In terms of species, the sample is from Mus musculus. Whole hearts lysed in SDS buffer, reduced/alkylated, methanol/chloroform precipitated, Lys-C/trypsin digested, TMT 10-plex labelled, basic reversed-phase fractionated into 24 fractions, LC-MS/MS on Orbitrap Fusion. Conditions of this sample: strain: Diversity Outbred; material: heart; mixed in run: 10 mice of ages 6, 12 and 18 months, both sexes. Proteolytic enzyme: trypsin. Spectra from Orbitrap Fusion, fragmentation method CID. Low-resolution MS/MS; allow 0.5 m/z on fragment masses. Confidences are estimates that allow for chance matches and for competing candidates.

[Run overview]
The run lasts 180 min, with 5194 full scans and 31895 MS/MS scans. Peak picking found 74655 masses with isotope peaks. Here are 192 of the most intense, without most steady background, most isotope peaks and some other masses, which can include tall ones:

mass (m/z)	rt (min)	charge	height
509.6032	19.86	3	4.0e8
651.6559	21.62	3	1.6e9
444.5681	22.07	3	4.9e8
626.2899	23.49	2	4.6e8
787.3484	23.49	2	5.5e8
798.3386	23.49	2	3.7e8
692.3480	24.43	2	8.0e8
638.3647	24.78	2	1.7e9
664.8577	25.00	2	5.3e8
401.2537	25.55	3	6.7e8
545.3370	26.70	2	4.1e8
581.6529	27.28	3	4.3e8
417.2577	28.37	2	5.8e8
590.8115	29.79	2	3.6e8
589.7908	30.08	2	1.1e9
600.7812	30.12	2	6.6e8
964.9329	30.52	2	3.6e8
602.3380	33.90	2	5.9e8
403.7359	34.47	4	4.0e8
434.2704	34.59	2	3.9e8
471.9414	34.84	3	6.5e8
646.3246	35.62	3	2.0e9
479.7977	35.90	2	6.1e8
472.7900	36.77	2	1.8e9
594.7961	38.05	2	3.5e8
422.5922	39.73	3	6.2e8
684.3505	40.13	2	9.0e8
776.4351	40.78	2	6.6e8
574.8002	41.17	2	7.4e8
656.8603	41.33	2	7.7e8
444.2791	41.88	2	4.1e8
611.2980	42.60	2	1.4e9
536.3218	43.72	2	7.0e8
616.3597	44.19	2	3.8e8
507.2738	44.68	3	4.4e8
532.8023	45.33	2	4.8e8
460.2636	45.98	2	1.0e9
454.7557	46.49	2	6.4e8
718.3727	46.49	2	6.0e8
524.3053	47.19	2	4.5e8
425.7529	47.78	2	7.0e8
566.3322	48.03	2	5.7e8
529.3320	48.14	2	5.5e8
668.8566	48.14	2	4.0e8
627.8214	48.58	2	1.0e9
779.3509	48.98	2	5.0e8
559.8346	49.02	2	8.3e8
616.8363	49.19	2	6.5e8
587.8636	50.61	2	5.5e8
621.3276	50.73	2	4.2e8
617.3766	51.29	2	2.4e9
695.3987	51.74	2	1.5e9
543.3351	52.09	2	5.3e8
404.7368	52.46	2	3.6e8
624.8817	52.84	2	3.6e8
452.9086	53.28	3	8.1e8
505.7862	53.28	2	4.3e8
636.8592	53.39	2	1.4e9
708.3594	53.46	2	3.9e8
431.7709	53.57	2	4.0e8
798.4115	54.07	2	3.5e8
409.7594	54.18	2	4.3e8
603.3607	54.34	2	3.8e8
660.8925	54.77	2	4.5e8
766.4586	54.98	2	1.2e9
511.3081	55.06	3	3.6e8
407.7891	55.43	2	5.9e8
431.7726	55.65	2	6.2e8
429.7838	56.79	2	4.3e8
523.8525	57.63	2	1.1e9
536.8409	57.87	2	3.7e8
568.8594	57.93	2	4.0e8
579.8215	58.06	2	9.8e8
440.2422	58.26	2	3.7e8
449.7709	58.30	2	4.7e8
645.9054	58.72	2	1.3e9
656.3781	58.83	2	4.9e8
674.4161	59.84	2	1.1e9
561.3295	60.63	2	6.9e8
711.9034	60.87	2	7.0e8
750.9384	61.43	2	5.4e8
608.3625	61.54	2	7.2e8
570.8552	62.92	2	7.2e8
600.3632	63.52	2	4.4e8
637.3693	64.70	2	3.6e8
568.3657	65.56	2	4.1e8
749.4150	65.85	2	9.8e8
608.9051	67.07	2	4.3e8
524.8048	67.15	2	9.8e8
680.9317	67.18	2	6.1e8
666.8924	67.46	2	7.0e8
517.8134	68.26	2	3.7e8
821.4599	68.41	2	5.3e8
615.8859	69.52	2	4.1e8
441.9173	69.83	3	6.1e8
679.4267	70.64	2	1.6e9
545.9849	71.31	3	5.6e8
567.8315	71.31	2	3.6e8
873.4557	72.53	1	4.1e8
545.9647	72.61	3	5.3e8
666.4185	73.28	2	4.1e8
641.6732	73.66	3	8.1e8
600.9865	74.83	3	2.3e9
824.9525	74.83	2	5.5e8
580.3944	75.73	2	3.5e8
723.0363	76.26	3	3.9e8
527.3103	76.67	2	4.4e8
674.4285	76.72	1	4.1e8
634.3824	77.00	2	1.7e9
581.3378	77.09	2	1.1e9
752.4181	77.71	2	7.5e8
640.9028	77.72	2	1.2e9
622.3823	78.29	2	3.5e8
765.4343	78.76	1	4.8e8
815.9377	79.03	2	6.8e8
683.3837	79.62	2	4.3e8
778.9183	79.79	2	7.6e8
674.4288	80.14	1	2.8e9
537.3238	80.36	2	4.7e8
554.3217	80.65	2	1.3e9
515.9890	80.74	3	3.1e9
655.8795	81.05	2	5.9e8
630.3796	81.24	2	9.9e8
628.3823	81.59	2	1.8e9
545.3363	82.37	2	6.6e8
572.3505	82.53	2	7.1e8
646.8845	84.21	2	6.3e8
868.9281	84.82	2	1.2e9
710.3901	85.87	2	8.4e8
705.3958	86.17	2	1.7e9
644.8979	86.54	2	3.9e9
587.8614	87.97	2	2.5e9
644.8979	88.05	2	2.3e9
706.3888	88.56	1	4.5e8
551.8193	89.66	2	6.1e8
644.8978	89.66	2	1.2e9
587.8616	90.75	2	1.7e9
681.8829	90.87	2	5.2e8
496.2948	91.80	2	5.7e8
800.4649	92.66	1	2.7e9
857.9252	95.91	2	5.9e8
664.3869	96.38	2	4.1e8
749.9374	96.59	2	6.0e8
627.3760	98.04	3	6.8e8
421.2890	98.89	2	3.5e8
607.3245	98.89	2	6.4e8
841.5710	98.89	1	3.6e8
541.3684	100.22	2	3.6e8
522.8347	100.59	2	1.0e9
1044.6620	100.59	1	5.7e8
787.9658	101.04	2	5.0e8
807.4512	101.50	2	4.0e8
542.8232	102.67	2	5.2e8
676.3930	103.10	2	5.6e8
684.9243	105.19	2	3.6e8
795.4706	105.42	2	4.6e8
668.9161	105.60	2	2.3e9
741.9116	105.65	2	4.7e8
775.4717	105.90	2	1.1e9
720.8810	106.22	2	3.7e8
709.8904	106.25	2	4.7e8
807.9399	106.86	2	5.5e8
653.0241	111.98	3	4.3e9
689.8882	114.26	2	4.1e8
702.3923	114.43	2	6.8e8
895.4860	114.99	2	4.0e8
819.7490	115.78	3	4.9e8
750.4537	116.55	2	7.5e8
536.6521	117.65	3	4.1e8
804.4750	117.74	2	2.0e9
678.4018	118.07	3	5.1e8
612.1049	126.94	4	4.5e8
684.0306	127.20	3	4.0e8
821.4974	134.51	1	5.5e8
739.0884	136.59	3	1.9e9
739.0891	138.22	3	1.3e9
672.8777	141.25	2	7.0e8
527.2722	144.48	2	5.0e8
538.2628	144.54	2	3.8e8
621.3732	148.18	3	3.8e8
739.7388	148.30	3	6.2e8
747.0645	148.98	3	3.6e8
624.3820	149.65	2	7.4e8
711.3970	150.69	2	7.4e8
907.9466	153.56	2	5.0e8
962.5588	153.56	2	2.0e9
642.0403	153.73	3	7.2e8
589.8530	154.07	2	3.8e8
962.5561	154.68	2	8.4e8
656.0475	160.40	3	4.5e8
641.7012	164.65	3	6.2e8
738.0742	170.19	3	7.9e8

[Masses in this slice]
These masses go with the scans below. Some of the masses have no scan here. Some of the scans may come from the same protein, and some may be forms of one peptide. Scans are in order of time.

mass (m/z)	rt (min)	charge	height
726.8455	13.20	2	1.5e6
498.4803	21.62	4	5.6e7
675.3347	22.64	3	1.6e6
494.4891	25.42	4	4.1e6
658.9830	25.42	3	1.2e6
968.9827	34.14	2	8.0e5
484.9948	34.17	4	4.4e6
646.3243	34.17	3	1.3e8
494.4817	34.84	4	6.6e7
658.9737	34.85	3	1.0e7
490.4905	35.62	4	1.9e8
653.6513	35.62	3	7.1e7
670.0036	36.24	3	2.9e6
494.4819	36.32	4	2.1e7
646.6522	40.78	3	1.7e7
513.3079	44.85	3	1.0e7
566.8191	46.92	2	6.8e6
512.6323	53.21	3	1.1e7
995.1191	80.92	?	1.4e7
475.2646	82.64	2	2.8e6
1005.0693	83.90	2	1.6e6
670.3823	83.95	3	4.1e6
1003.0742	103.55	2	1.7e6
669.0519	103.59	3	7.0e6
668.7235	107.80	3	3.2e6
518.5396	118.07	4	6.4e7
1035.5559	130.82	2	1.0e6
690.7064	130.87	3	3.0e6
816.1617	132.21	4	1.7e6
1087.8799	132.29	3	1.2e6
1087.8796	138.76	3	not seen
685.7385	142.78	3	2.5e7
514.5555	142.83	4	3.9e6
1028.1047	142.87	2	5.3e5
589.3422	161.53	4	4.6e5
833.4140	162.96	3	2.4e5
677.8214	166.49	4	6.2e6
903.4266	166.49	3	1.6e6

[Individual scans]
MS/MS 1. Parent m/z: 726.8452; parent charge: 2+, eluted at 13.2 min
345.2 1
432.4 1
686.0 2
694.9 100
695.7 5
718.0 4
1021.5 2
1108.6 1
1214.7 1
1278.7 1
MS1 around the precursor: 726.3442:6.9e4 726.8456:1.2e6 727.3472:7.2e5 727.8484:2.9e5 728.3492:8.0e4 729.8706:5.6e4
What each peak is: [(432.4, "y3 +QER"), (1108.6, "y9"), (345.2, "b1 +[TMT6plex]-D"), (1021.5, "b7"), (1278.7, "b9 +QE"), (718.0, "precursor-H2O²⁺")]
Top candidate: [TMT6plex]-DEM[Oxidation]VATEQER
Certainty: 90%

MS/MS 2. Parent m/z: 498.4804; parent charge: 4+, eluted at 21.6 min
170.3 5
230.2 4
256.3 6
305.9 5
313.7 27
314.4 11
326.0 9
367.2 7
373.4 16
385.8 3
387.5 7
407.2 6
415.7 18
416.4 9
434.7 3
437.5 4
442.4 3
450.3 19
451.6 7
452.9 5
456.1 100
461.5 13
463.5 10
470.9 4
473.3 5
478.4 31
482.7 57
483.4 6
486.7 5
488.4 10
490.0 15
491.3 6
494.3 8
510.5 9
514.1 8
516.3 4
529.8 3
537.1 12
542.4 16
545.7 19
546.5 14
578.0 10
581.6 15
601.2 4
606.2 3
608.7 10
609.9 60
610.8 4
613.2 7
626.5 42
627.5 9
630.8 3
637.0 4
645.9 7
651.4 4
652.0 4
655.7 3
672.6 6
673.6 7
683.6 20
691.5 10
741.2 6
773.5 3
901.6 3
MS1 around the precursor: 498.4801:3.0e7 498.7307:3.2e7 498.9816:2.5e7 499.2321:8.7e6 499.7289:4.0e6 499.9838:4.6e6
What each peak is: no assignments
Top candidate: none found

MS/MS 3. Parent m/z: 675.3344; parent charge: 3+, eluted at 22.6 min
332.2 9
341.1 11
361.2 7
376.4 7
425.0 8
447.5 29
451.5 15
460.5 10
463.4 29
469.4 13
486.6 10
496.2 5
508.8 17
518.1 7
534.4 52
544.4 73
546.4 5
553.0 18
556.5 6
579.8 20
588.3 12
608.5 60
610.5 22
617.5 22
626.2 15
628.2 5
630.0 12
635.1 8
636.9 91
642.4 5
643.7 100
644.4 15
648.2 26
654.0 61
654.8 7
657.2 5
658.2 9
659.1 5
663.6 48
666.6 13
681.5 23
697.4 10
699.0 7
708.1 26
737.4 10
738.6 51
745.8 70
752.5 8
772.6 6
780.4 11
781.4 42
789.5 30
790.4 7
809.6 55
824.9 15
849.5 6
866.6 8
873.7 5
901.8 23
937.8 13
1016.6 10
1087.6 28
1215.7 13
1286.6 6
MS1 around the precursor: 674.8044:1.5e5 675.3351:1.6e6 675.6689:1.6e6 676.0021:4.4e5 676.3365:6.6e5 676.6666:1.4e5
What each peak is: [(447.5, "y2 +K[TMT6plex]A"), (534.4, "y3 +S"), (681.5, "y4 +M[Oxidation]"), (752.5, "y5 +A"), (809.6, "y6 +G"), (937.8, "y7 +Q"), (469.4, "y7²⁺"), (451.5, "b7²⁺"), (1016.6, "b8 +D"), (508.8, "b8²⁺"), (1087.6, "b9 +A"), (544.4, "b9²⁺"), (1215.7, "b10 +Q"), (636.9, "b11²⁺ +G"), (745.8, "b13²⁺ +AM[Oxidation]"), (789.5, "b14²⁺ +S"), (617.5, "y11-H2O²⁺"), (608.5, "b10²⁺ or b4-H2O")]
Top candidate: [TMT6plex]-HSGDFGADAQGAM[Oxidation]SK[TMT6plex]A
Certainty: 99%

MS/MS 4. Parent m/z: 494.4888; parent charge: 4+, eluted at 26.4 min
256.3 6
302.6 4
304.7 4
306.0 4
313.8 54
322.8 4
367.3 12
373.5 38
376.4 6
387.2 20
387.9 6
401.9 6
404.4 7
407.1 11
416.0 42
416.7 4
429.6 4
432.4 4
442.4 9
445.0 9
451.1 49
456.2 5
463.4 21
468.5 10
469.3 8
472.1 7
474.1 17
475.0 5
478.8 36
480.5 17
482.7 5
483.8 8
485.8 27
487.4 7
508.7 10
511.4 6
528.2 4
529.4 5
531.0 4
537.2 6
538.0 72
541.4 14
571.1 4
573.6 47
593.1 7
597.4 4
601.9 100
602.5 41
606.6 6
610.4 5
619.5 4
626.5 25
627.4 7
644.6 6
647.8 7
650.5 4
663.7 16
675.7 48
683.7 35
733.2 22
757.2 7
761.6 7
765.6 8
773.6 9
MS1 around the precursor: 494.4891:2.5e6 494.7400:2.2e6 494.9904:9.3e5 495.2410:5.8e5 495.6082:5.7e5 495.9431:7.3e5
What each peak is: [(376.4, "y1 +K[TMT6plex]"), (463.4, "y2 +S"), (538.0, "y8²⁺"), (573.6, "y9²⁺ +A"), (601.9, "y10²⁺ +G"), (675.7, "y11²⁺ +F"), (733.2, "y12²⁺ +D"), (761.6, "y13²⁺ +G"), (367.3, "b1 +[TMT6plex]-H"), (511.4, "b3 +SG"), (626.5, "b4 +D"), (313.8, "b4²⁺"), (773.6, "b5 +F"), (387.2, "b5²⁺"), (416.0, "b6²⁺ +G"), (683.7, "b12²⁺"), (442.4, "b7-H2O²⁺"), (627.4, "b4 M+1")]
Top candidate: [TMT6plex]-HSGDFGADAQGAM[Oxidation]SK[TMT6plex] + a sodium ion in place of a proton (+21.982 Da) (site open)
Certainty: 90%

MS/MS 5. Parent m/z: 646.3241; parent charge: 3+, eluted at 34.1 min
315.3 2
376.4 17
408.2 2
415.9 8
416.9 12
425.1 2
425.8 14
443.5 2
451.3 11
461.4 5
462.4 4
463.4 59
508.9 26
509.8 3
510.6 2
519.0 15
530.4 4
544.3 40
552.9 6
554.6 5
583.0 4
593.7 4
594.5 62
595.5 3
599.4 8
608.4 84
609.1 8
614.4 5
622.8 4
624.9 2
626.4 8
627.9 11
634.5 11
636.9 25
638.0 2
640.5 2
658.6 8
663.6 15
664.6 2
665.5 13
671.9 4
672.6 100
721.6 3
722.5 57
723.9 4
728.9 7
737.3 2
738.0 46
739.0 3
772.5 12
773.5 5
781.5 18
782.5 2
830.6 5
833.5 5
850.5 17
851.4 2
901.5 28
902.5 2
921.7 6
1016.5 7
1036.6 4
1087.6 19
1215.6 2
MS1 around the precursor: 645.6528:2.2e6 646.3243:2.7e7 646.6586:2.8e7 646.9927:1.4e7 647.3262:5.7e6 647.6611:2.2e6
Relative to scan 4, this peptide measures about 37.98 Da lighter. Recurring here: that scan's b4, b6²⁺, y1 and y2. Shifted by that mass, divided by the ion's charge: that scan's y8²⁺ to 519.0, y9²⁺ to 554.6, y10²⁺ to 583.0.
What each peak is: [(376.4, "y1 +K[TMT6plex]"), (463.4, "y2 +S"), (594.5, "y3 +M"), (665.5, "y4 +A"), (722.5, "y5 +G"), (850.5, "y6 +Q"), (425.8, "y6²⁺"), (921.7, "y7 +A"), (461.4, "y7²⁺"), (1036.6, "y8 +D"), (519.0, "y8²⁺"), (554.6, "y9²⁺ +A"), (583.0, "y10²⁺ +G"), (626.4, "b4"), (830.6, "b6 +FG"), (415.9, "b6²⁺"), (901.5, "b7 +A"), (451.3, "b7²⁺"), (1016.5, "b8 +D"), (508.9, "b8²⁺"), (1087.6, "b9 +A"), (544.3, "b9²⁺"), (1215.6, "b10 +Q"), (636.9, "b11²⁺ +G"), (672.6, "b12²⁺ +A"), (738.0, "b13²⁺ +M"), (781.5, "b14²⁺ +S"), (833.5, "y6-NH3"), (599.4, "b10-H2O²⁺"), (627.9, "b11-H2O²⁺"), (663.6, "b12-H2O²⁺"), (728.9, "b13-H2O²⁺"), (772.5, "b14-H2O²⁺"), (608.4, "b10²⁺ or b4-H2O"), (595.5, "y3 M+1"), (851.4, "y6 M+1"), (902.5, "b7 M+1")]
Top candidate: [TMT6plex]-HSGDFGADAQGAMSK[TMT6plex]
Certainty: 99%

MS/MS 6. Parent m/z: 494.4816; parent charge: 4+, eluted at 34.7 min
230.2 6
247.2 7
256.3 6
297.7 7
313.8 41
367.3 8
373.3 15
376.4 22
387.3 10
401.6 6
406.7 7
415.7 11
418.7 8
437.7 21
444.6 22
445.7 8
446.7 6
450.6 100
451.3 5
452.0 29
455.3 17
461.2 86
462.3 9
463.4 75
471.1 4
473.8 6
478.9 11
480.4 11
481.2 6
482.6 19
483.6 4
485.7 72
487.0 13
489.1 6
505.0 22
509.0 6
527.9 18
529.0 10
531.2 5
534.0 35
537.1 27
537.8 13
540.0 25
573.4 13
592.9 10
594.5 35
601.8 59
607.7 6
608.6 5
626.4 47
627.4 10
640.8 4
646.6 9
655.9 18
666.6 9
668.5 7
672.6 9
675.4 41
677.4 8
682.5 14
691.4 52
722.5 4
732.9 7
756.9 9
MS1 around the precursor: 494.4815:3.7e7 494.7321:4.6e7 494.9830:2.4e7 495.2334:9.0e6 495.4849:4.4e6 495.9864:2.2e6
Compared with scan 5, this peptide measures about 37.95 Da heavier. The peaks in common include scan 5's b4, b7²⁺, y1, y2, y3, y5 and y7²⁺. Moved by the same mass, divided by the ion's charge: that scan's b8²⁺ to 527.9, b11²⁺ to 655.9, b12²⁺ to 691.4, b13²⁺ to 756.9, y8²⁺ to 537.8.
What each peak is: [(376.4, "y1 +K[TMT6plex]"), (463.4, "y2 +S"), (594.5, "y3 +M"), (722.5, "y5 +GA"), (461.2, "y7²⁺ +AQ"), (537.8, "y8²⁺ +D[Cation:Ca]"), (573.4, "y9²⁺ +A"), (601.8, "y10²⁺ +G"), (675.4, "y11²⁺ +F"), (732.9, "y12²⁺ +D"), (367.3, "b1 +[TMT6plex]-H"), (256.3, "b3²⁺ +SG"), (626.4, "b4 +D"), (313.8, "b4²⁺"), (387.3, "b5²⁺ +F"), (451.3, "b7²⁺ +GA"), (527.9, "b8²⁺ +D[Cation:Ca]"), (655.9, "b11²⁺ +AQG"), (691.4, "b12²⁺ +A"), (756.9, "b13²⁺ +M"), (682.5, "b12-H2O²⁺")]
Top candidate: [TMT6plex]-HSGDFGADAQGAMSK[TMT6plex] plus a calcium ion in place of two protons (+37.947 Da), site not determined
Certainty: 90%

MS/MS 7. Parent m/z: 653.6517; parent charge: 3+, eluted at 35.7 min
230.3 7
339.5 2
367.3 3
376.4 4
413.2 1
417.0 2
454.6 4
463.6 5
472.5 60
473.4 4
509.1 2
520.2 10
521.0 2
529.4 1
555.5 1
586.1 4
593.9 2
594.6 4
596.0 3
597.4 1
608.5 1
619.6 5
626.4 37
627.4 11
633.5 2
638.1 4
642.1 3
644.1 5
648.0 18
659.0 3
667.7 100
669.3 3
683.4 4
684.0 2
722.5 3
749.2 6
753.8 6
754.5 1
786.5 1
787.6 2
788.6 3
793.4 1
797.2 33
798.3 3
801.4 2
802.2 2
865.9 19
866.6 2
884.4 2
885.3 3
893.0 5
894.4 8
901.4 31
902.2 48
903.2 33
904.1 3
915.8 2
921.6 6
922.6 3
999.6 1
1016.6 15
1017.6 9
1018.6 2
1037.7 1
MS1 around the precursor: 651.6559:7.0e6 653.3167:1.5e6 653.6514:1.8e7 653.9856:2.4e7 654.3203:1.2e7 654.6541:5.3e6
Relative to scan 4, the neutral mass is about 15.99 Da lighter. The peaks in common include that scan's b1, b4, b12²⁺ and y1. Moved by the same mass, divided by the ion's charge: scan 4's y10²⁺ to 593.9, y11²⁺ to 667.7.
What each peak is: [(376.4, "y1 +K[TMT6plex]"), (722.5, "y5"), (921.6, "y7 +AQ"), (593.9, "y10²⁺ +GAD[Cation:Na]"), (667.7, "y11²⁺ +F"), (797.2, "y14²⁺ +SGD"), (367.3, "b1 +[TMT6plex]-H"), (626.4, "b4 +SGD"), (901.4, "b7 +FGA"), (520.2, "b8²⁺ +D[Cation:Na]"), (619.6, "b10²⁺ +AQ"), (683.4, "b12²⁺ +GA"), (749.2, "b13²⁺ +M"), (627.4, "b4 M+1"), (922.6, "y7 M+1")]
Top candidate: [TMT6plex]-HSGDFGADAQGAMSK[TMT6plex] plus a sodium ion in place of a proton (+21.982 Da), site not determined
Certainty: 90%

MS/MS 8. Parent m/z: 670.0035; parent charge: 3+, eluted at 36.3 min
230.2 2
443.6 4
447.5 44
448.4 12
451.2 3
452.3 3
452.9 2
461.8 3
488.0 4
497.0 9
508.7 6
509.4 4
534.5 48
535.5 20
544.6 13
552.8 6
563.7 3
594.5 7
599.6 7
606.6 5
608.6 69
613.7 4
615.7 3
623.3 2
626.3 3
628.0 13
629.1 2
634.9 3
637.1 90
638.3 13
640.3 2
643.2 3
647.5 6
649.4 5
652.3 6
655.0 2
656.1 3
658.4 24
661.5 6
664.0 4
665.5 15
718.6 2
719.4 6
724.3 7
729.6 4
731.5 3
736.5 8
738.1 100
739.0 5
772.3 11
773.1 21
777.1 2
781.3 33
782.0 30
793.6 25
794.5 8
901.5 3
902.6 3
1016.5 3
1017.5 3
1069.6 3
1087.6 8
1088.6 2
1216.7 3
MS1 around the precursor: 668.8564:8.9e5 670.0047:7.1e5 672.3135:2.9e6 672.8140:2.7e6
Against scan 3, this peptide measures about 15.99 Da lighter. Shared peaks include scan 3's b8, b8²⁺, b9, b9²⁺, b11²⁺, y2 and y3. Moved by the same mass, divided by the ion's charge: scan 3's b13²⁺ to 738.1, b14²⁺ to 781.3, y4 to 665.5, y5 to 736.5, y6 to 793.6.
What each peak is: [(447.5, "y2 +K[TMT6plex]A"), (534.5, "y3 +S"), (665.5, "y4 +M"), (736.5, "y5 +A"), (793.6, "y6 +G"), (497.0, "y8²⁺ +AQ"), (626.3, "b4"), (901.5, "b7 +FGA"), (1016.5, "b8 +D"), (508.7, "b8²⁺"), (1087.6, "b9 +A"), (544.6, "b9²⁺"), (608.6, "b10²⁺ +Q"), (637.1, "b11²⁺ +G"), (738.1, "b13²⁺ +AM"), (781.3, "b14²⁺ +S"), (647.5, "y4-H2O"), (718.6, "y5-H2O"), (1069.6, "b9-H2O"), (628.0, "b11-H2O²⁺"), (772.3, "b14-H2O²⁺"), (448.4, "y2 M+1"), (535.5, "y3 M+1"), (794.5, "y6 M+1"), (1017.5, "b8 M+1"), (1088.6, "b9 M+1")]
Top candidate: [TMT6plex]-HSGDFGADAQGAMSK[TMT6plex]A
Certainty: 99%

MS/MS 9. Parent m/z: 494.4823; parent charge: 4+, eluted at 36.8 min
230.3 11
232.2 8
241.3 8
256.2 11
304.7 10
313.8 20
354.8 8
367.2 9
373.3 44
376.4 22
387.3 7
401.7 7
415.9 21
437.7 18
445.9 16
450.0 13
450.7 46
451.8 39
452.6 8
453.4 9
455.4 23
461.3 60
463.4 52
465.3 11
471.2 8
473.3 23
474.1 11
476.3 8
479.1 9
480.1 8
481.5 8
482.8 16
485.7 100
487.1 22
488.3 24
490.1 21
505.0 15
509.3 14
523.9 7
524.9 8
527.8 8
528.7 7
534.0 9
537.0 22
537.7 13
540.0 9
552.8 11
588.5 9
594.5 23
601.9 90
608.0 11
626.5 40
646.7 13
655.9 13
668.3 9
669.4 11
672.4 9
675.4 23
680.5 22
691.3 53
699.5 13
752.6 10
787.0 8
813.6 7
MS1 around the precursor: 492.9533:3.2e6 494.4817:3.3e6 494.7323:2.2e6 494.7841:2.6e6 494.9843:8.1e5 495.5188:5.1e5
The same precursor as scan 6, but 2 min later. Recurring here: that scan's b11²⁺, b12²⁺, y1, y2, y3, y7²⁺, y10²⁺ and y11²⁺.
What each peak is: [(376.4, "y1 +K[TMT6plex]"), (463.4, "y2 +S"), (232.2, "y2²⁺"), (594.5, "y3 +M"), (461.3, "y7²⁺"), (601.9, "y10²⁺ +GAD[Cation:Ca]"), (675.4, "y11²⁺ +F"), (367.2, "b1 +[TMT6plex]-H"), (626.5, "b4 +SGD"), (313.8, "b4²⁺"), (387.3, "b5²⁺ +F"), (415.9, "b6²⁺ +G"), (527.8, "b8²⁺ +AD[Cation:Ca]"), (655.9, "b11²⁺ +AQG"), (691.3, "b12²⁺ +A")]
Top candidate: [TMT6plex]-HSGDFGADAQGAMSK[TMT6plex] with a calcium ion in place of two protons (+37.947 Da); the site is not settled
Certainty: 90%

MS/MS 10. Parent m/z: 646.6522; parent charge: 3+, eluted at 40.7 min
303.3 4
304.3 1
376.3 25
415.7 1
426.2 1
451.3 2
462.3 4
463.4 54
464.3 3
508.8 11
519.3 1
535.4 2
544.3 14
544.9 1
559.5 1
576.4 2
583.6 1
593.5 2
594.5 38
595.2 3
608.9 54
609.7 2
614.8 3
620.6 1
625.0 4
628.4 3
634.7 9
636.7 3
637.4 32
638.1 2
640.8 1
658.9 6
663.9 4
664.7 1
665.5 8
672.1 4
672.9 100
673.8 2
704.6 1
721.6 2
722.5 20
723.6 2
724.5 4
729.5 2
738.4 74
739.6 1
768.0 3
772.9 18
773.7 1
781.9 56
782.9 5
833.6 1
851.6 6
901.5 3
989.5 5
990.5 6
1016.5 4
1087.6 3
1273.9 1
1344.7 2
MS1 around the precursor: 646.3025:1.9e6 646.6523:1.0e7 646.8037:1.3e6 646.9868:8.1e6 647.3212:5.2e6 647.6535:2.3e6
Compared with scan 5, this peptide measures about 0.98 Da heavier. Recurring here: scan 5's b12²⁺, b13²⁺, b14²⁺, y1, y2, y3, y4 and y5.
What each peak is: [(376.3, "y1 +K[TMT6plex]"), (463.4, "y2 +S"), (594.5, "y3 +M"), (665.5, "y4 +A"), (722.5, "y5 +G"), (851.6, "y6 +Q[Deamidated]"), (901.5, "b7"), (1016.5, "b8 +D"), (508.8, "b8²⁺"), (1087.6, "b9 +A"), (544.3, "b9²⁺"), (608.9, "b10²⁺ +Q[Deamidated]"), (637.4, "b11²⁺ +G"), (1344.7, "b12 +A"), (672.9, "b12²⁺"), (738.4, "b13²⁺ +M"), (781.9, "b14²⁺ +S"), (576.4, "y3-H2O"), (628.4, "b11-H2O²⁺"), (663.9, "b12-H2O²⁺"), (772.9, "b14-H2O²⁺"), (464.3, "y2 M+1"), (723.6, "y5 M+1")]
Top candidate: [TMT6plex]-HSGDFGADAQ[Deamidated]GAMSK[TMT6plex]
Certainty: 99%

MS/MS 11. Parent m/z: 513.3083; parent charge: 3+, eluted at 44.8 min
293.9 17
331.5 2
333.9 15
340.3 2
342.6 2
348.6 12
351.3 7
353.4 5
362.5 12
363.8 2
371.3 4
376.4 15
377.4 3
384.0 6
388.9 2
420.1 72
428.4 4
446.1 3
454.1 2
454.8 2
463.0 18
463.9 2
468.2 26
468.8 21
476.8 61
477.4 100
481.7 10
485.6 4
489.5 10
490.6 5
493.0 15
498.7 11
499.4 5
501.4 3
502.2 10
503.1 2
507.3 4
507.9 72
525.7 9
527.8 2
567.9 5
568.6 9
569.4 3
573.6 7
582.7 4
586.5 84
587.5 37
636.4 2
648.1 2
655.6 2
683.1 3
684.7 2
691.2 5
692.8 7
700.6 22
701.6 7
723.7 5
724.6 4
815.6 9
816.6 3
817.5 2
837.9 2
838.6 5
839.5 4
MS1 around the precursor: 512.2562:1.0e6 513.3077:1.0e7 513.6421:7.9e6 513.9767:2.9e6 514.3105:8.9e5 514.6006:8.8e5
What each peak is: [(376.4, "y1 +K[TMT6plex]"), (489.5, "y2 +L"), (700.6, "y4 +NP"), (815.6, "y5 +D"), (485.6, "b3 +[TMT6plex]-ALA"), (723.7, "b5 +TH"), (362.5, "b5²⁺"), (838.6, "b6 +D"), (420.1, "b6²⁺"), (525.7, "b8²⁺ +NP"), (293.9, "y3²⁺ or b4²⁺"), (476.8, "y6²⁺ or b7²⁺"), (568.6, "b4-H2O or y3-H2O"), (586.5, "y3 or b4"), (377.4, "y1 M+1"), (490.6, "y2 M+1"), (701.6, "y4 M+1"), (816.6, "y5 M+1")]
Top candidate: [TMT6plex]-ALATHDNPLK[TMT6plex]
Certainty: 99%

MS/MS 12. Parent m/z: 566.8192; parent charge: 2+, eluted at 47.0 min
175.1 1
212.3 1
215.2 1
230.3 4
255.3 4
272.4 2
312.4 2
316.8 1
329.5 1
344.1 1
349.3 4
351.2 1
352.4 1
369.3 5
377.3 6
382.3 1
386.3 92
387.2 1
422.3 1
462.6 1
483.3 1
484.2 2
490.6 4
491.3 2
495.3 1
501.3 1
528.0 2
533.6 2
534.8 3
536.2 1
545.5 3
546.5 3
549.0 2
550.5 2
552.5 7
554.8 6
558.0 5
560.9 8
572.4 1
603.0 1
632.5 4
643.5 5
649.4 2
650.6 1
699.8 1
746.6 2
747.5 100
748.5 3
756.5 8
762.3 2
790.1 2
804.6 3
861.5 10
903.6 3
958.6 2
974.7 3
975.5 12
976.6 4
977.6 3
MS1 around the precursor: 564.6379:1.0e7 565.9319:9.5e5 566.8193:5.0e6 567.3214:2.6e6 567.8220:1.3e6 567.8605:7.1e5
What each peak is: [(386.3, "y4"), (643.5, "y7 +AAD"), (756.5, "y8 +I"), (377.3, "b1 +[TMT6plex]-F"), (632.5, "b4 +IAA"), (747.5, "b5 +D"), (804.6, "b6 +G"), (861.5, "b7 +G"), (255.3, "y2-NH3"), (369.3, "y4-NH3"), (349.3, "a1"), (558.0, "precursor-H2O²⁺"), (387.2, "y4 M+1"), (748.5, "b5 M+1")]
Top candidate: [TMT6plex]-FIAADGGPR
Certainty: 99%

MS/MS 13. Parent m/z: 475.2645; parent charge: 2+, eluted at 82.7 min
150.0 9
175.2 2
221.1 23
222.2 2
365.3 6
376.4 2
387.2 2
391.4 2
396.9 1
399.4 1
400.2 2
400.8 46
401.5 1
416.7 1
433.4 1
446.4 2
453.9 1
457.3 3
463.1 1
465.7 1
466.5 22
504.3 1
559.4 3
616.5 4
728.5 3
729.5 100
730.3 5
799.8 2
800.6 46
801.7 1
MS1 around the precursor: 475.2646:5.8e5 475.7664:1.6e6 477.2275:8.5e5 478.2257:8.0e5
What each peak is: [(150.0, "y1 +M"), (221.1, "y2 +A"), (391.4, "y4 +GI"), (446.4, "b2 +[TMT6plex]-SE"), (559.4, "b3 +I"), (616.5, "b4 +G"), (729.5, "b5 +I"), (800.6, "b6 +A"), (466.5, "precursor-H2O²⁺"), (801.7, "b6 M+1")]
Top candidate: [TMT6plex]-SEIGIAM
Certainty: 99%

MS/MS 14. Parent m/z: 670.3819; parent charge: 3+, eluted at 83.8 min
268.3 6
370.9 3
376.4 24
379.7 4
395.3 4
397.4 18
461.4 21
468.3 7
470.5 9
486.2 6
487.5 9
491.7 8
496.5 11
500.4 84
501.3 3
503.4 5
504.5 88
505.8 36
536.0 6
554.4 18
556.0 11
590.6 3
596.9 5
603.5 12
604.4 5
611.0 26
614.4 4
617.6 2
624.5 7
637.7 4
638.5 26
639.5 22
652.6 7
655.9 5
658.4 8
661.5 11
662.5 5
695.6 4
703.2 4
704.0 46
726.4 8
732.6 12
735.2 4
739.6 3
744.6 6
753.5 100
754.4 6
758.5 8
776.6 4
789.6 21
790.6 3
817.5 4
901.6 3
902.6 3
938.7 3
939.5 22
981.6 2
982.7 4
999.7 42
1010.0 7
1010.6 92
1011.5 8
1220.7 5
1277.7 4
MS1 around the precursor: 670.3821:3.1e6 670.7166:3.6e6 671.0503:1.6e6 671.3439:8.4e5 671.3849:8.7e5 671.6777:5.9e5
What each peak is: [(376.4, "y1 +K[TMT6plex]"), (504.5, "y2 +Q"), (603.5, "y3 +V"), (732.6, "y4 +E"), (789.6, "y5 +G"), (395.3, "y5²⁺"), (902.6, "y6 +I"), (999.7, "y7 +P"), (500.4, "y7²⁺"), (536.0, "y8²⁺ +A"), (617.6, "y9²⁺ +Y"), (776.6, "b6"), (939.5, "b7 +Y"), (470.5, "b7²⁺"), (1010.6, "b8 +A"), (505.8, "b8²⁺"), (554.4, "b9²⁺ +P"), (1220.7, "b10 +I"), (611.0, "b10²⁺"), (1277.7, "b11 +G"), (704.0, "b12²⁺ +E"), (753.5, "b13²⁺ +V"), (817.5, "b14²⁺ +Q"), (487.5, "y2-NH3"), (758.5, "b6-H2O"), (461.4, "b7-H2O²⁺"), (744.6, "b13-H2O²⁺"), (503.4, "a3"), (604.4, "y3 M+1"), (1011.5, "b8 M+1")]
Top candidate: [TMT6plex]-SITGSTYAPIGEVQK[TMT6plex]
Certainty: 99%

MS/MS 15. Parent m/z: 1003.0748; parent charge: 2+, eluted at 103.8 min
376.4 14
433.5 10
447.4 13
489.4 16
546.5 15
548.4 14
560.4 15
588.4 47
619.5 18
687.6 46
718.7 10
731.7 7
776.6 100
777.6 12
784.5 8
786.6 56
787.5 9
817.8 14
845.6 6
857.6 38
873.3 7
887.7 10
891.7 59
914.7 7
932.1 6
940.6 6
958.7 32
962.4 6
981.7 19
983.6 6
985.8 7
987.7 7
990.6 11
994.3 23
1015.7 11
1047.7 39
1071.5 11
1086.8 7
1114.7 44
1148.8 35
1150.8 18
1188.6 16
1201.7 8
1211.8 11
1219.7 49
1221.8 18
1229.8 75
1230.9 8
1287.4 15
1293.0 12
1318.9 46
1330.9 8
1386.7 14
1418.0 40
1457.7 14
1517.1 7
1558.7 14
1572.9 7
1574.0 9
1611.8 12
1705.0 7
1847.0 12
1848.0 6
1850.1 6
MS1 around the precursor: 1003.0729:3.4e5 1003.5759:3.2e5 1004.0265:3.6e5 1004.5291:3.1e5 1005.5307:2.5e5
What each peak is: [(376.4, "y1 +K[TMT6plex]"), (433.5, "y2 +G"), (546.5, "y3 +I"), (776.6, "y5 +TE"), (891.7, "y6 +N[Deamidated]"), (990.6, "y7 +V"), (1047.7, "y8 +G"), (1148.8, "y9 +T"), (1219.7, "y10 +A"), (1318.9, "y11 +V"), (1418.0, "y12 +V"), (1517.1, "y13 +V"), (1574.0, "y14 +G"), (1705.0, "y15 +M"), (489.4, "b3 +[TMT6plex]-AMG"), (588.4, "b4 +V"), (687.6, "b5 +V"), (786.6, "b6 +V"), (857.6, "b7 +A"), (958.7, "b8 +T"), (1015.7, "b9 +G"), (1114.7, "b10 +V"), (1229.8, "b11 +N[Deamidated]"), (1330.9, "b12 +T"), (1572.9, "b14 +EI"), (940.6, "b8-H2O"), (1211.8, "b11-H2O"), (560.4, "a4"), (987.7, "a9"), (1086.8, "a10"), (994.3, "precursor-H2O²⁺"), (777.6, "y5 M+1"), (787.5, "b6 M+1"), (1230.9, "b11 M+1")]
Top candidate: [TMT6plex]-AMGVVVATGVN[Deamidated]TEIGK[TMT6plex]
Certainty: 99%

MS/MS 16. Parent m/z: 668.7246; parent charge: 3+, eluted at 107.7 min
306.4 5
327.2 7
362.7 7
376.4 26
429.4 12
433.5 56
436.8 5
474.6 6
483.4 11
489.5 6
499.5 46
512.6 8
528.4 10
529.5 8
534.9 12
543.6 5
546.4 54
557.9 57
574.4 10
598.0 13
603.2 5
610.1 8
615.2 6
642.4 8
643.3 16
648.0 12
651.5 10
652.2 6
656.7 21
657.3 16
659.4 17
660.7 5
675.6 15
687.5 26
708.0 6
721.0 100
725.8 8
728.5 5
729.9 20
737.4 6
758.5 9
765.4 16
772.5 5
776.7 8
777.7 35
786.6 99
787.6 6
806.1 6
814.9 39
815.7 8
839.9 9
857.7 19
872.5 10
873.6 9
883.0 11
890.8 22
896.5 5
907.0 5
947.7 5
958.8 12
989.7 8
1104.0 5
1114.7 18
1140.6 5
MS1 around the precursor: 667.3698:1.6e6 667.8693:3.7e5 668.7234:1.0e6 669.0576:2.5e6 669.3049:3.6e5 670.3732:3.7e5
Against scan 15, this peptide measures about 0.98 Da lighter. Shared peaks include scan 15's b5, b7, b8, b10, y1, y2, y3 and y5.
What each peak is: [(376.4, "y1 +K[TMT6plex]"), (433.5, "y2 +G"), (546.4, "y3 +I"), (675.6, "y4 +E"), (776.7, "y5 +T"), (890.8, "y6 +N"), (989.7, "y7 +V"), (574.4, "y9²⁺ +TG"), (610.1, "y10²⁺ +A"), (659.4, "y11²⁺ +V"), (489.5, "b3 +[TMT6plex]-AMG"), (687.5, "b5 +VV"), (857.7, "b7 +VA"), (429.4, "b7²⁺"), (958.8, "b8 +T"), (1114.7, "b10 +GV"), (557.9, "b10²⁺"), (729.9, "b13²⁺ +NTE"), (814.9, "b15²⁺ +IG"), (528.4, "y3-H2O"), (872.5, "y6-H2O"), (499.5, "b9-H2O²⁺"), (656.7, "b12-H2O²⁺"), (721.0, "b13-H2O²⁺"), (777.7, "b14-H2O²⁺"), (806.1, "b15-H2O²⁺"), (786.6, "b6 or b14²⁺")]
Top candidate: [TMT6plex]-AMGVVVATGVNTEIGK[TMT6plex]
Certainty: 99%

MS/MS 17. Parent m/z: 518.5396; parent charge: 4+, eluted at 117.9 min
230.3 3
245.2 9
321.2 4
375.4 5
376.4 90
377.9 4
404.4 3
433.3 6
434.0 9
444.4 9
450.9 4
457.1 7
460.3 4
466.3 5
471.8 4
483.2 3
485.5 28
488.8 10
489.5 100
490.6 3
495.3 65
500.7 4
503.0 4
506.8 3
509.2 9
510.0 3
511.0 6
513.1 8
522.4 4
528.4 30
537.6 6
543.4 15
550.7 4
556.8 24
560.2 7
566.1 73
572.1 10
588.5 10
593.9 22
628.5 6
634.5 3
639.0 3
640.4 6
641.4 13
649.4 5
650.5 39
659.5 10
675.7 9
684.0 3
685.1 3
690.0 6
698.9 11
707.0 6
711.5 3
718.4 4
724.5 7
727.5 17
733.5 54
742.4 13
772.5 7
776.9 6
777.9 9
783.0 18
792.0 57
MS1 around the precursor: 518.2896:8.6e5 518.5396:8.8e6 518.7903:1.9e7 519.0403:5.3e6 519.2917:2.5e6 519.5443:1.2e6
What each peak is: [(376.4, "y1 +K[TMT6plex]"), (489.5, "y2 +I"), (245.2, "y2²⁺"), (588.5, "y3 +V"), (675.7, "y4 +S"), (543.4, "y8²⁺"), (593.9, "y9²⁺ +T"), (650.5, "y10²⁺ +L"), (707.0, "y11²⁺ +I"), (444.4, "b2 +[TMT6plex]-VD"), (659.5, "b4 +QS"), (772.5, "b5 +I"), (522.4, "b8²⁺ +LTG"), (649.4, "b10²⁺ +E[Cation:Ca]S"), (698.9, "b11²⁺ +V"), (742.4, "b12²⁺ +S"), (792.0, "b13²⁺ +V"), (733.5, "b12-H2O²⁺"), (783.0, "b13-H2O²⁺"), (641.4, "b4-H2O or y10-H2O²⁺"), (490.6, "y2 M+1")]
Top candidate: [TMT6plex]-VDQSILTGESVSVIK[TMT6plex] with a calcium ion in place of two protons (+37.947 Da); the site is not settled
Certainty: 90%

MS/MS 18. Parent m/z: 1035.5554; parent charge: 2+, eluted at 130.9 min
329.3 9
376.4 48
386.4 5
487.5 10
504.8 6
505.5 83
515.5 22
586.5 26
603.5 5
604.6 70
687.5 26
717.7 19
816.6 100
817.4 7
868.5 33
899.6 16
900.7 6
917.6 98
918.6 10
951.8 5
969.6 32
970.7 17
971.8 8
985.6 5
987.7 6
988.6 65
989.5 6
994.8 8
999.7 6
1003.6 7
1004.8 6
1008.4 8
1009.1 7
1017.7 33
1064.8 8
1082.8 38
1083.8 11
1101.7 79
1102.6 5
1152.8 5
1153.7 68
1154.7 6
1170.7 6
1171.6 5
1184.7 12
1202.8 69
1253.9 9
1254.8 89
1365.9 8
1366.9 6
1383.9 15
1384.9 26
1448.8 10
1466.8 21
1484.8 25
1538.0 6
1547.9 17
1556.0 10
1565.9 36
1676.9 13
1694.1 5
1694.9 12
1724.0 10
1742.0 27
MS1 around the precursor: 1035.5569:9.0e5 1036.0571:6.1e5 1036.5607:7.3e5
What each peak is: [(376.4, "y1 +K[TMT6plex]"), (505.5, "y2 +E"), (604.6, "y3 +V"), (717.7, "y4 +L"), (868.5, "y5 +C[Trioxidation]"), (969.6, "y6 +T"), (1082.8, "y7 +L"), (1153.7, "y8 +A"), (1254.8, "y9 +T"), (1383.9, "y10 +E"), (1484.8, "y11 +T"), (1556.0, "y12 +A"), (1742.0, "y14 +GE"), (329.3, "b1 +[TMT6plex]-V"), (386.4, "b2 +G"), (515.5, "b3 +E"), (586.5, "b4 +A"), (687.5, "b5 +T"), (816.6, "b6 +E"), (917.6, "b7 +T"), (988.6, "b8 +A"), (1101.7, "b9 +L"), (1202.8, "b10 +T"), (1466.8, "b12 +C[Trioxidation]L"), (1565.9, "b13 +V"), (1694.9, "b14 +E"), (1064.8, "y7-H2O"), (1365.9, "y10-H2O"), (1724.0, "y14-H2O"), (899.6, "b7-H2O"), (1184.7, "b10-H2O"), (1448.8, "b12-H2O"), (1547.9, "b13-H2O"), (1676.9, "b14-H2O"), (487.5, "a3 or y2-H2O"), (817.4, "b6 M+1"), (900.7, "b7-H2O M+1"), (918.6, "b7 M+1"), (989.5, "b8 M+1"), (1083.8, "y7 M+1"), (1102.6, "b9 M+1"), (1154.7, "y8 M+1"), (1366.9, "y10-H2O M+1")]
Top candidate: [TMT6plex]-VGEATETALTC[Trioxidation]LVEK[TMT6plex]
Certainty: 90%

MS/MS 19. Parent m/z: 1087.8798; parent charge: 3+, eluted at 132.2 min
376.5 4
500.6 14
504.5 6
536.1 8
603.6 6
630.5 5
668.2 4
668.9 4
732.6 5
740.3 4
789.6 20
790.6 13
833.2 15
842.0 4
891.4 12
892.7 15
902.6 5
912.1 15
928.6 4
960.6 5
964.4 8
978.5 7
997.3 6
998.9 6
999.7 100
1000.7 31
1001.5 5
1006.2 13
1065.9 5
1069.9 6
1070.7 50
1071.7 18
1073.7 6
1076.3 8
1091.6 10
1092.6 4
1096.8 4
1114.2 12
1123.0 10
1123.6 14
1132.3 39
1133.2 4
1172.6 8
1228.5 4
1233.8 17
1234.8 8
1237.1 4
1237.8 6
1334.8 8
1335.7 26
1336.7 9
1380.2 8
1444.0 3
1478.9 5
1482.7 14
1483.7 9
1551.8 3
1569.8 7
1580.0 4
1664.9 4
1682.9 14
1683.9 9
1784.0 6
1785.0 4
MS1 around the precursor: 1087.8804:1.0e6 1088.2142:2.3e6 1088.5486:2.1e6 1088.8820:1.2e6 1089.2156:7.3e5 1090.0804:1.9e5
Against scan 14, the neutral mass is about 1252.49 Da heavier. Shared peaks include scan 14's y2, y3, y4, y5, y6, y7, y7²⁺ and y8²⁺. Shifted by that mass, divided by the ion's charge: scan 14's b8²⁺ to 1132.3 (b19²⁺ here), b10²⁺ to 1237.1 (b21²⁺ here), b14²⁺ to 1444.0 (b25²⁺ here).
What each peak is: [(376.5, "y1 +K[TMT6plex]"), (504.5, "y2 +Q"), (603.6, "y3 +V"), (732.6, "y4 +E"), (789.6, "y5 +G"), (902.6, "y6 +I"), (999.7, "y7 +P"), (500.6, "y7²⁺"), (1070.7, "y8 +A"), (536.1, "y8²⁺"), (1233.8, "y9 +Y"), (1334.8, "y10 +T"), (668.2, "y10²⁺"), (1478.9, "y12 +GS"), (1580.0, "y13 +T"), (630.5, "b4"), (891.4, "b6 +TC[Carbamidomethyl]"), (978.5, "b7 +S"), (1091.6, "b8 +L"), (1335.7, "b10 +N[Deamidated]E"), (1482.7, "b11 +F"), (1569.8, "b12 +S"), (1682.9, "b13 +I"), (842.0, "b13²⁺"), (1784.0, "b14 +T"), (892.7, "b14²⁺"), (1132.3, "b19²⁺"), (1237.1, "b21²⁺ +PI"), (1444.0, "b25²⁺"), (960.6, "b7-H2O"), (1073.7, "b8-H2O"), (1551.8, "b12-H2O"), (1664.9, "b13-H2O"), (833.2, "b13-H2O²⁺"), (912.1, "b15-H2O²⁺"), (1006.2, "b17-H2O²⁺"), (1123.0, "b19-H2O²⁺"), (1000.7, "y7 M+1"), (1071.7, "y8 M+1"), (1092.6, "b8 M+1"), (1234.8, "y9 M+1"), (1336.7, "b10 M+1"), (1483.7, "b11 M+1"), (1683.9, "b13 M+1"), (1785.0, "b14 M+1")]
Top candidate: [TMT6plex]-VEGDTC[Carbamidomethyl]SLN[Deamidated]EFSITGSTYAPIGEVQK[TMT6plex]
Certainty: 95%

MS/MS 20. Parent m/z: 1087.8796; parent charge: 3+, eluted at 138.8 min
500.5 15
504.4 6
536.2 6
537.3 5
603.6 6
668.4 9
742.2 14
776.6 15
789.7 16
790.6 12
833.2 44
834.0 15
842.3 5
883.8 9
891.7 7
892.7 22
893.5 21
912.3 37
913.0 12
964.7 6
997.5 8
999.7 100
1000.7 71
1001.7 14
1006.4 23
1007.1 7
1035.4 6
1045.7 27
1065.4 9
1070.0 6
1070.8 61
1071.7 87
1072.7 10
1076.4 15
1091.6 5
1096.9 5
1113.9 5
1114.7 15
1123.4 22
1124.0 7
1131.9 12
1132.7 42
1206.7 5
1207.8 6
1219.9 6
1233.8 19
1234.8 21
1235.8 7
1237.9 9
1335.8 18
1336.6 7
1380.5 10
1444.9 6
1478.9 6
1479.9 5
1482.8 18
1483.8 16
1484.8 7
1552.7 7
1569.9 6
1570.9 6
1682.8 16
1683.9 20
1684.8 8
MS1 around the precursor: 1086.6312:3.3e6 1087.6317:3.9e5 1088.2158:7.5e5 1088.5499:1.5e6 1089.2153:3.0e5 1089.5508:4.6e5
Same precursor as scan 19, but 7 min later. Recurring here: that scan's y2, y3, y5, y7, y7²⁺, y8, y9 and y12.
What each peak is: [(504.4, "y2 +QK[TMT6plex]"), (603.6, "y3 +V"), (789.7, "y5 +GE"), (999.7, "y7 +PI"), (500.5, "y7²⁺"), (1070.8, "y8 +A"), (1233.8, "y9 +Y"), (1478.9, "y12 +GST"), (1091.6, "b8"), (1206.7, "b9 +N[Deamidated]"), (1335.8, "b10 +E"), (1482.8, "b11 +F"), (1569.9, "b12 +S"), (1682.8, "b13 +I"), (892.7, "b14²⁺ +T"), (1096.9, "b18²⁺"), (1552.7, "b12-NH3"), (833.2, "b13-H2O²⁺"), (883.8, "b14-H2O²⁺"), (912.3, "b15-H2O²⁺"), (1000.7, "y7 M+1"), (1336.6, "b10 M+1"), (1479.9, "y12 M+1"), (1483.8, "b11 M+1"), (1570.9, "b12 M+1"), (1683.9, "b13 M+1")]
Top candidate: [TMT6plex]-VEGDTC[Carbamidomethyl]SLN[Deamidated]EFSITGSTYAPIGEVQK[TMT6plex]
Certainty: 95%

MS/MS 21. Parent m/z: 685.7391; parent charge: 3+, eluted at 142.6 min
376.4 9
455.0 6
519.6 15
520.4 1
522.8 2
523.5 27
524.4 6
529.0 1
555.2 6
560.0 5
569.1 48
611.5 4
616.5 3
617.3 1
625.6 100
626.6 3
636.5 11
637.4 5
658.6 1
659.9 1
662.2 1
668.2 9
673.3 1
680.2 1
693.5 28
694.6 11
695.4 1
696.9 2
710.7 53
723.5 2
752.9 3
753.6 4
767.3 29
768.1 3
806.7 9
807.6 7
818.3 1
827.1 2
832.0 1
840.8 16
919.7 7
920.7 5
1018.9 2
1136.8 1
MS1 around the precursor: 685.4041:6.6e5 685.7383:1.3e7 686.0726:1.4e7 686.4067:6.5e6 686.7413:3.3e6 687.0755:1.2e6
What each peak is: [(376.4, "y1 +K[TMT6plex]"), (523.5, "y2 +F"), (636.5, "y3 +L"), (693.5, "y4 +G"), (806.7, "y5 +I"), (919.7, "y6 +L"), (1018.9, "y7 +V"), (723.5, "b5"), (455.0, "b7²⁺ +GQ"), (519.6, "b8²⁺ +E"), (569.1, "b9²⁺ +V"), (625.6, "b10²⁺ +L"), (710.7, "b12²⁺ +IG"), (767.3, "b13²⁺ +L"), (840.8, "b14²⁺ +F"), (560.0, "b9-H2O²⁺"), (616.5, "b10-H2O²⁺"), (524.4, "y2 M+1"), (637.4, "y3 M+1"), (694.6, "y4 M+1"), (920.7, "y6 M+1")]
Top candidate: [TMT6plex]-DLAGHGQEVLIGLFK[TMT6plex]
Certainty: 99%

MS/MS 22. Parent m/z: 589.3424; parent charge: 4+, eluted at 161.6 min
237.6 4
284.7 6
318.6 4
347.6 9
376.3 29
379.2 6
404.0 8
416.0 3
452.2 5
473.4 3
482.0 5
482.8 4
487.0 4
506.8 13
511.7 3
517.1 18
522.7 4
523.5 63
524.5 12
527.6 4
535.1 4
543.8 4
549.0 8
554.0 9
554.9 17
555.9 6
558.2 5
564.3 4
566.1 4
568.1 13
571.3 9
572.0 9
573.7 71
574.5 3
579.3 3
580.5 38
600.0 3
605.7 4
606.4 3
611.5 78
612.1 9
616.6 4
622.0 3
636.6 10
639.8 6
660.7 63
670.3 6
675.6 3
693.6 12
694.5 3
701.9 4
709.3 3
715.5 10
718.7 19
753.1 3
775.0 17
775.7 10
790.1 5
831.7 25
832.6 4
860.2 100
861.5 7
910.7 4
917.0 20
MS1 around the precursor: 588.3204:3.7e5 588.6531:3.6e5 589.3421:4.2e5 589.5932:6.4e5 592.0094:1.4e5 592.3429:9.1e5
Compared with scan 21, the neutral mass is about 299.15 Da heavier. Recurring here: that scan's y1, y2, y3 and y4. Moved by the same mass, divided by the ion's charge: scan 21's b9²⁺ to 718.7 (b12²⁺ here), b10²⁺ to 775.0 (b13²⁺ here), b12²⁺ to 860.2 (b15²⁺ here), b13²⁺ to 917.0 (b16²⁺ here).
What each peak is: [(376.3, "y1 +K[TMT6plex]"), (523.5, "y2 +F"), (636.6, "y3 +L"), (693.6, "y4 +G"), (347.6, "y4²⁺"), (571.3, "y14³⁺"), (718.7, "b12²⁺"), (775.0, "b13²⁺ +L"), (831.7, "b14²⁺ +I"), (860.2, "b15²⁺ +G"), (917.0, "b16²⁺ +L"), (675.6, "y4-H2O"), (524.5, "y2 M+1"), (694.5, "y4 M+1")]
Top candidate: [TMT6plex]-VEADLAGHGQEVLIGLFK[TMT6plex]
Certainty: 99%

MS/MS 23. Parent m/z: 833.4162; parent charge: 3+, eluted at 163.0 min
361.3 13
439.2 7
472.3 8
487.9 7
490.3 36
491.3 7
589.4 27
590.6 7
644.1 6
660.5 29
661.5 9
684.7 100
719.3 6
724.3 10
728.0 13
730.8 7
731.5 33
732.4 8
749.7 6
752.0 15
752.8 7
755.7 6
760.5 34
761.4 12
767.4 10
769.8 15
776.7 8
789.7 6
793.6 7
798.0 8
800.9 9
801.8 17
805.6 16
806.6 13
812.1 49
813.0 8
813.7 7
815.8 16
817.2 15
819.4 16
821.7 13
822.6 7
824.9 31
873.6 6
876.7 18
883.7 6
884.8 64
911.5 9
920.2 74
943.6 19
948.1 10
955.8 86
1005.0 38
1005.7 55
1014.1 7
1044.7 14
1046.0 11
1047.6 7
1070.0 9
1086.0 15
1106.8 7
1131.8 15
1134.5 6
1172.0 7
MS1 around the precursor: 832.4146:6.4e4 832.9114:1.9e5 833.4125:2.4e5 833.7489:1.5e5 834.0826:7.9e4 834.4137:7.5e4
What each peak is: [(361.3, "y3 +EGR"), (490.3, "y4 +E"), (589.4, "y5 +V"), (660.5, "y6 +A"), (731.5, "y7 +A"), (943.6, "y9 +IV"), (1044.7, "y10 +T"), (1131.8, "y11 +S"), (812.1, "y15²⁺"), (805.6, "b5"), (876.7, "b6 +A"), (684.7, "b10²⁺"), (728.0, "b11²⁺ +S"), (884.8, "b14²⁺ +TIV"), (920.2, "b15²⁺ +A"), (955.8, "b16²⁺ +A"), (1005.0, "b17²⁺ +V"), (1070.0, "b18²⁺ +E"), (491.3, "y4 M+1"), (590.6, "y5 M+1"), (661.5, "y6 M+1"), (732.4, "y7 M+1")]
Top candidate: [TMT6plex]-SEM[Oxidation]VLADDNFSTIVAAVEEGR
Certainty: 99%

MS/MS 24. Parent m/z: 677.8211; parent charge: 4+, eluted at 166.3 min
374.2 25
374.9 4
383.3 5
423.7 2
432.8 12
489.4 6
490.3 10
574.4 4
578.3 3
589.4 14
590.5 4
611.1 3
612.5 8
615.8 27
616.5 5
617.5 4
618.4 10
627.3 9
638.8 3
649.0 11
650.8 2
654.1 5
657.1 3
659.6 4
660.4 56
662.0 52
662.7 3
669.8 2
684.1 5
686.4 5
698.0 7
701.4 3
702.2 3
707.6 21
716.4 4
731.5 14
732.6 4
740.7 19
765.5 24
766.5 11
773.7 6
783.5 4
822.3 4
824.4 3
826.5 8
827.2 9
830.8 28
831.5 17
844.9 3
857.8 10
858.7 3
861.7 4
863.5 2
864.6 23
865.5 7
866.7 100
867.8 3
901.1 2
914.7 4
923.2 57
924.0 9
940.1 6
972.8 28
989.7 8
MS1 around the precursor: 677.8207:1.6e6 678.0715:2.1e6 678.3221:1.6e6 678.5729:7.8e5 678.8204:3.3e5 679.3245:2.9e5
Compared with scan 23, the neutral mass is about 210.03 Da heavier. Recurring here: that scan's y4, y5, y6 and y7. Moved by the same mass, divided by the ion's charge: scan 23's b14²⁺ to 989.7 (b16²⁺ here).
What each peak is: [(490.3, "y4"), (589.4, "y5 +V"), (660.4, "y6 +A"), (731.5, "y7 +A"), (866.7, "y16²⁺"), (923.2, "y17²⁺ +L"), (972.8, "y18²⁺ +V"), (489.4, "b3 +[TMT6plex]-TAS"), (618.4, "b4 +E"), (765.5, "b5 +M[Oxidation]"), (864.6, "b6 +V"), (989.7, "b16²⁺"), (590.5, "y5 M+1"), (732.6, "y7 M+1"), (766.5, "b5 M+1"), (865.5, "b6 M+1")]
Top candidate: [TMT6plex]-TASEM[Oxidation]VLADDNFSTIVAAVEEGR, carrying a calcium ion in place of two protons (+37.947 Da) at an undetermined site
Certainty: 90%

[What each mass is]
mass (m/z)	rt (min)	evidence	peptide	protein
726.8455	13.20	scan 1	[TMT6plex]-DEM[Oxidation]VATEQER	Atp2a2
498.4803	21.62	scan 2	not assigned	-
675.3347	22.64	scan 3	[TMT6plex]-HSGDFGADAQGAM[Oxidation]SK[TMT6plex]A	Mb
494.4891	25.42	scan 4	[TMT6plex]-HSGDFGADAQGAM[Oxidation]SK[TMT6plex] and a sodium ion in place of a proton (+21.982 Da), position not fixed by the fragments	Mb
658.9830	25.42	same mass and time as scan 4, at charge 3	[TMT6plex]-HSGDFGADAQGAM[Oxidation]SK[TMT6plex] with a sodium ion in place of a proton (+21.982 Da) (unlocalised)	Mb
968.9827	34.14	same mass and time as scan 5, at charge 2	[TMT6plex]-HSGDFGADAQGAMSK[TMT6plex]	Mb
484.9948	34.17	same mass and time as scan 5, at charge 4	[TMT6plex]-HSGDFGADAQGAMSK[TMT6plex]	Mb
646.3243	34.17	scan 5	[TMT6plex]-HSGDFGADAQGAMSK[TMT6plex]	Mb
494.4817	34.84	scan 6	[TMT6plex]-HSGDFGADAQGAMSK[TMT6plex] and a calcium ion in place of two protons (+37.947 Da), position not fixed by the fragments	Mb
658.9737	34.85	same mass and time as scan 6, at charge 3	[TMT6plex]-HSGDFGADAQGAMSK[TMT6plex] with a calcium ion in place of two protons (+37.947 Da); the site is not settled	Mb
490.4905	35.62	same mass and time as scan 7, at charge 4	[TMT6plex]-HSGDFGADAQGAMSK[TMT6plex] plus a sodium ion in place of a proton (+21.982 Da), site not determined	Mb
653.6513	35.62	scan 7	[TMT6plex]-HSGDFGADAQGAMSK[TMT6plex] and a sodium ion in place of a proton (+21.982 Da), position not fixed by the fragments	Mb
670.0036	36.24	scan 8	[TMT6plex]-HSGDFGADAQGAMSK[TMT6plex]A	Mb
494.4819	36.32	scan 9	[TMT6plex]-HSGDFGADAQGAMSK[TMT6plex] plus a calcium ion in place of two protons (+37.947 Da), site not determined	Mb
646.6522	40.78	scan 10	[TMT6plex]-HSGDFGADAQ[Deamidated]GAMSK[TMT6plex]	Mb
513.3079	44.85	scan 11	[TMT6plex]-ALATHDNPLK[TMT6plex]	Atp2a2
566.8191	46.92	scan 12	[TMT6plex]-FIAADGGPR	Atp2a2
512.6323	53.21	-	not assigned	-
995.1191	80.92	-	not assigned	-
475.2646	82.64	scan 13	[TMT6plex]-SEIGIAM	Atp2a2
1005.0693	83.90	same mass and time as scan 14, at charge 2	[TMT6plex]-SITGSTYAPIGEVQK[TMT6plex]	Atp2a2
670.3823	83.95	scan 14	[TMT6plex]-SITGSTYAPIGEVQK[TMT6plex]	Atp2a2
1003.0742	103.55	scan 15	[TMT6plex]-AMGVVVATGVN[Deamidated]TEIGK[TMT6plex]	Atp2a2
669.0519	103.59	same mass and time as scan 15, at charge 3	[TMT6plex]-AMGVVVATGVN[Deamidated]TEIGK[TMT6plex]	Atp2a2
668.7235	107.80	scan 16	[TMT6plex]-AMGVVVATGVNTEIGK[TMT6plex]	Atp2a2
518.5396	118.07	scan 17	[TMT6plex]-VDQSILTGESVSVIK[TMT6plex] + a calcium ion in place of two protons (+37.947 Da) (site open)	Atp2a2 (or a close relative)
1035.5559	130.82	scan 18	[TMT6plex]-VGEATETALTC[Trioxidation]LVEK[TMT6plex]	Atp2a2 (or a close relative)
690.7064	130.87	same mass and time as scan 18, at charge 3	[TMT6plex]-VGEATETALTC[Trioxidation]LVEK[TMT6plex]	Atp2a2 (or a close relative)
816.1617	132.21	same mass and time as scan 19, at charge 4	[TMT6plex]-VEGDTC[Carbamidomethyl]SLN[Deamidated]EFSITGSTYAPIGEVQK[TMT6plex]	Atp2a2
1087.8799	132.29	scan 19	[TMT6plex]-VEGDTC[Carbamidomethyl]SLN[Deamidated]EFSITGSTYAPIGEVQK[TMT6plex]	Atp2a2
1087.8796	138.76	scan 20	[TMT6plex]-VEGDTC[Carbamidomethyl]SLN[Deamidated]EFSITGSTYAPIGEVQK[TMT6plex]	Atp2a2
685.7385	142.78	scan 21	[TMT6plex]-DLAGHGQEVLIGLFK[TMT6plex]	Mb
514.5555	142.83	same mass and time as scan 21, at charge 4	[TMT6plex]-DLAGHGQEVLIGLFK[TMT6plex]	Mb
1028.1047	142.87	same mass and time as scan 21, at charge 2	[TMT6plex]-DLAGHGQEVLIGLFK[TMT6plex]	Mb
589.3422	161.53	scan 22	[TMT6plex]-VEADLAGHGQEVLIGLFK[TMT6plex]	Mb
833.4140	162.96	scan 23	[TMT6plex]-SEM[Oxidation]VLADDNFSTIVAAVEEGR	Atp2a2 (or a close relative)
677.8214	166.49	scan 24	[TMT6plex]-TASEM[Oxidation]VLADDNFSTIVAAVEEGR with a calcium ion in place of two protons (+37.947 Da); the site is not settled	Atp2a2 (or a close relative)
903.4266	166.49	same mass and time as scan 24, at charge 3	[TMT6plex]-TASEM[Oxidation]VLADDNFSTIVAAVEEGR plus a calcium ion in place of two protons (+37.947 Da), site not determined	Atp2a2 (or a close relative)

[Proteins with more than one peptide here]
- Scans 1, 11, 12, 13, 14, 15, 16, 17, 18, 19, 20, 23 and 24: 11 peptides of Sarcoplasmic/endoplasmic reticulum calcium ATPase 2 (Atp2a2, O55143). These scans cover residues 175-189, 219-234, 237-246, 372-397, 437-451, 562-571, 713-719, 728-750 and 855-863 of its 1044 residues. 4 of the peptides could also come from a close relative.
- Scans 3, 4, 5, 6, 7, 8, 9, 10, 21 and 22: 4 peptides of Myoglobin (Mb, P04247). These scans cover residues 18-35 and 120-135 of its 154 residues.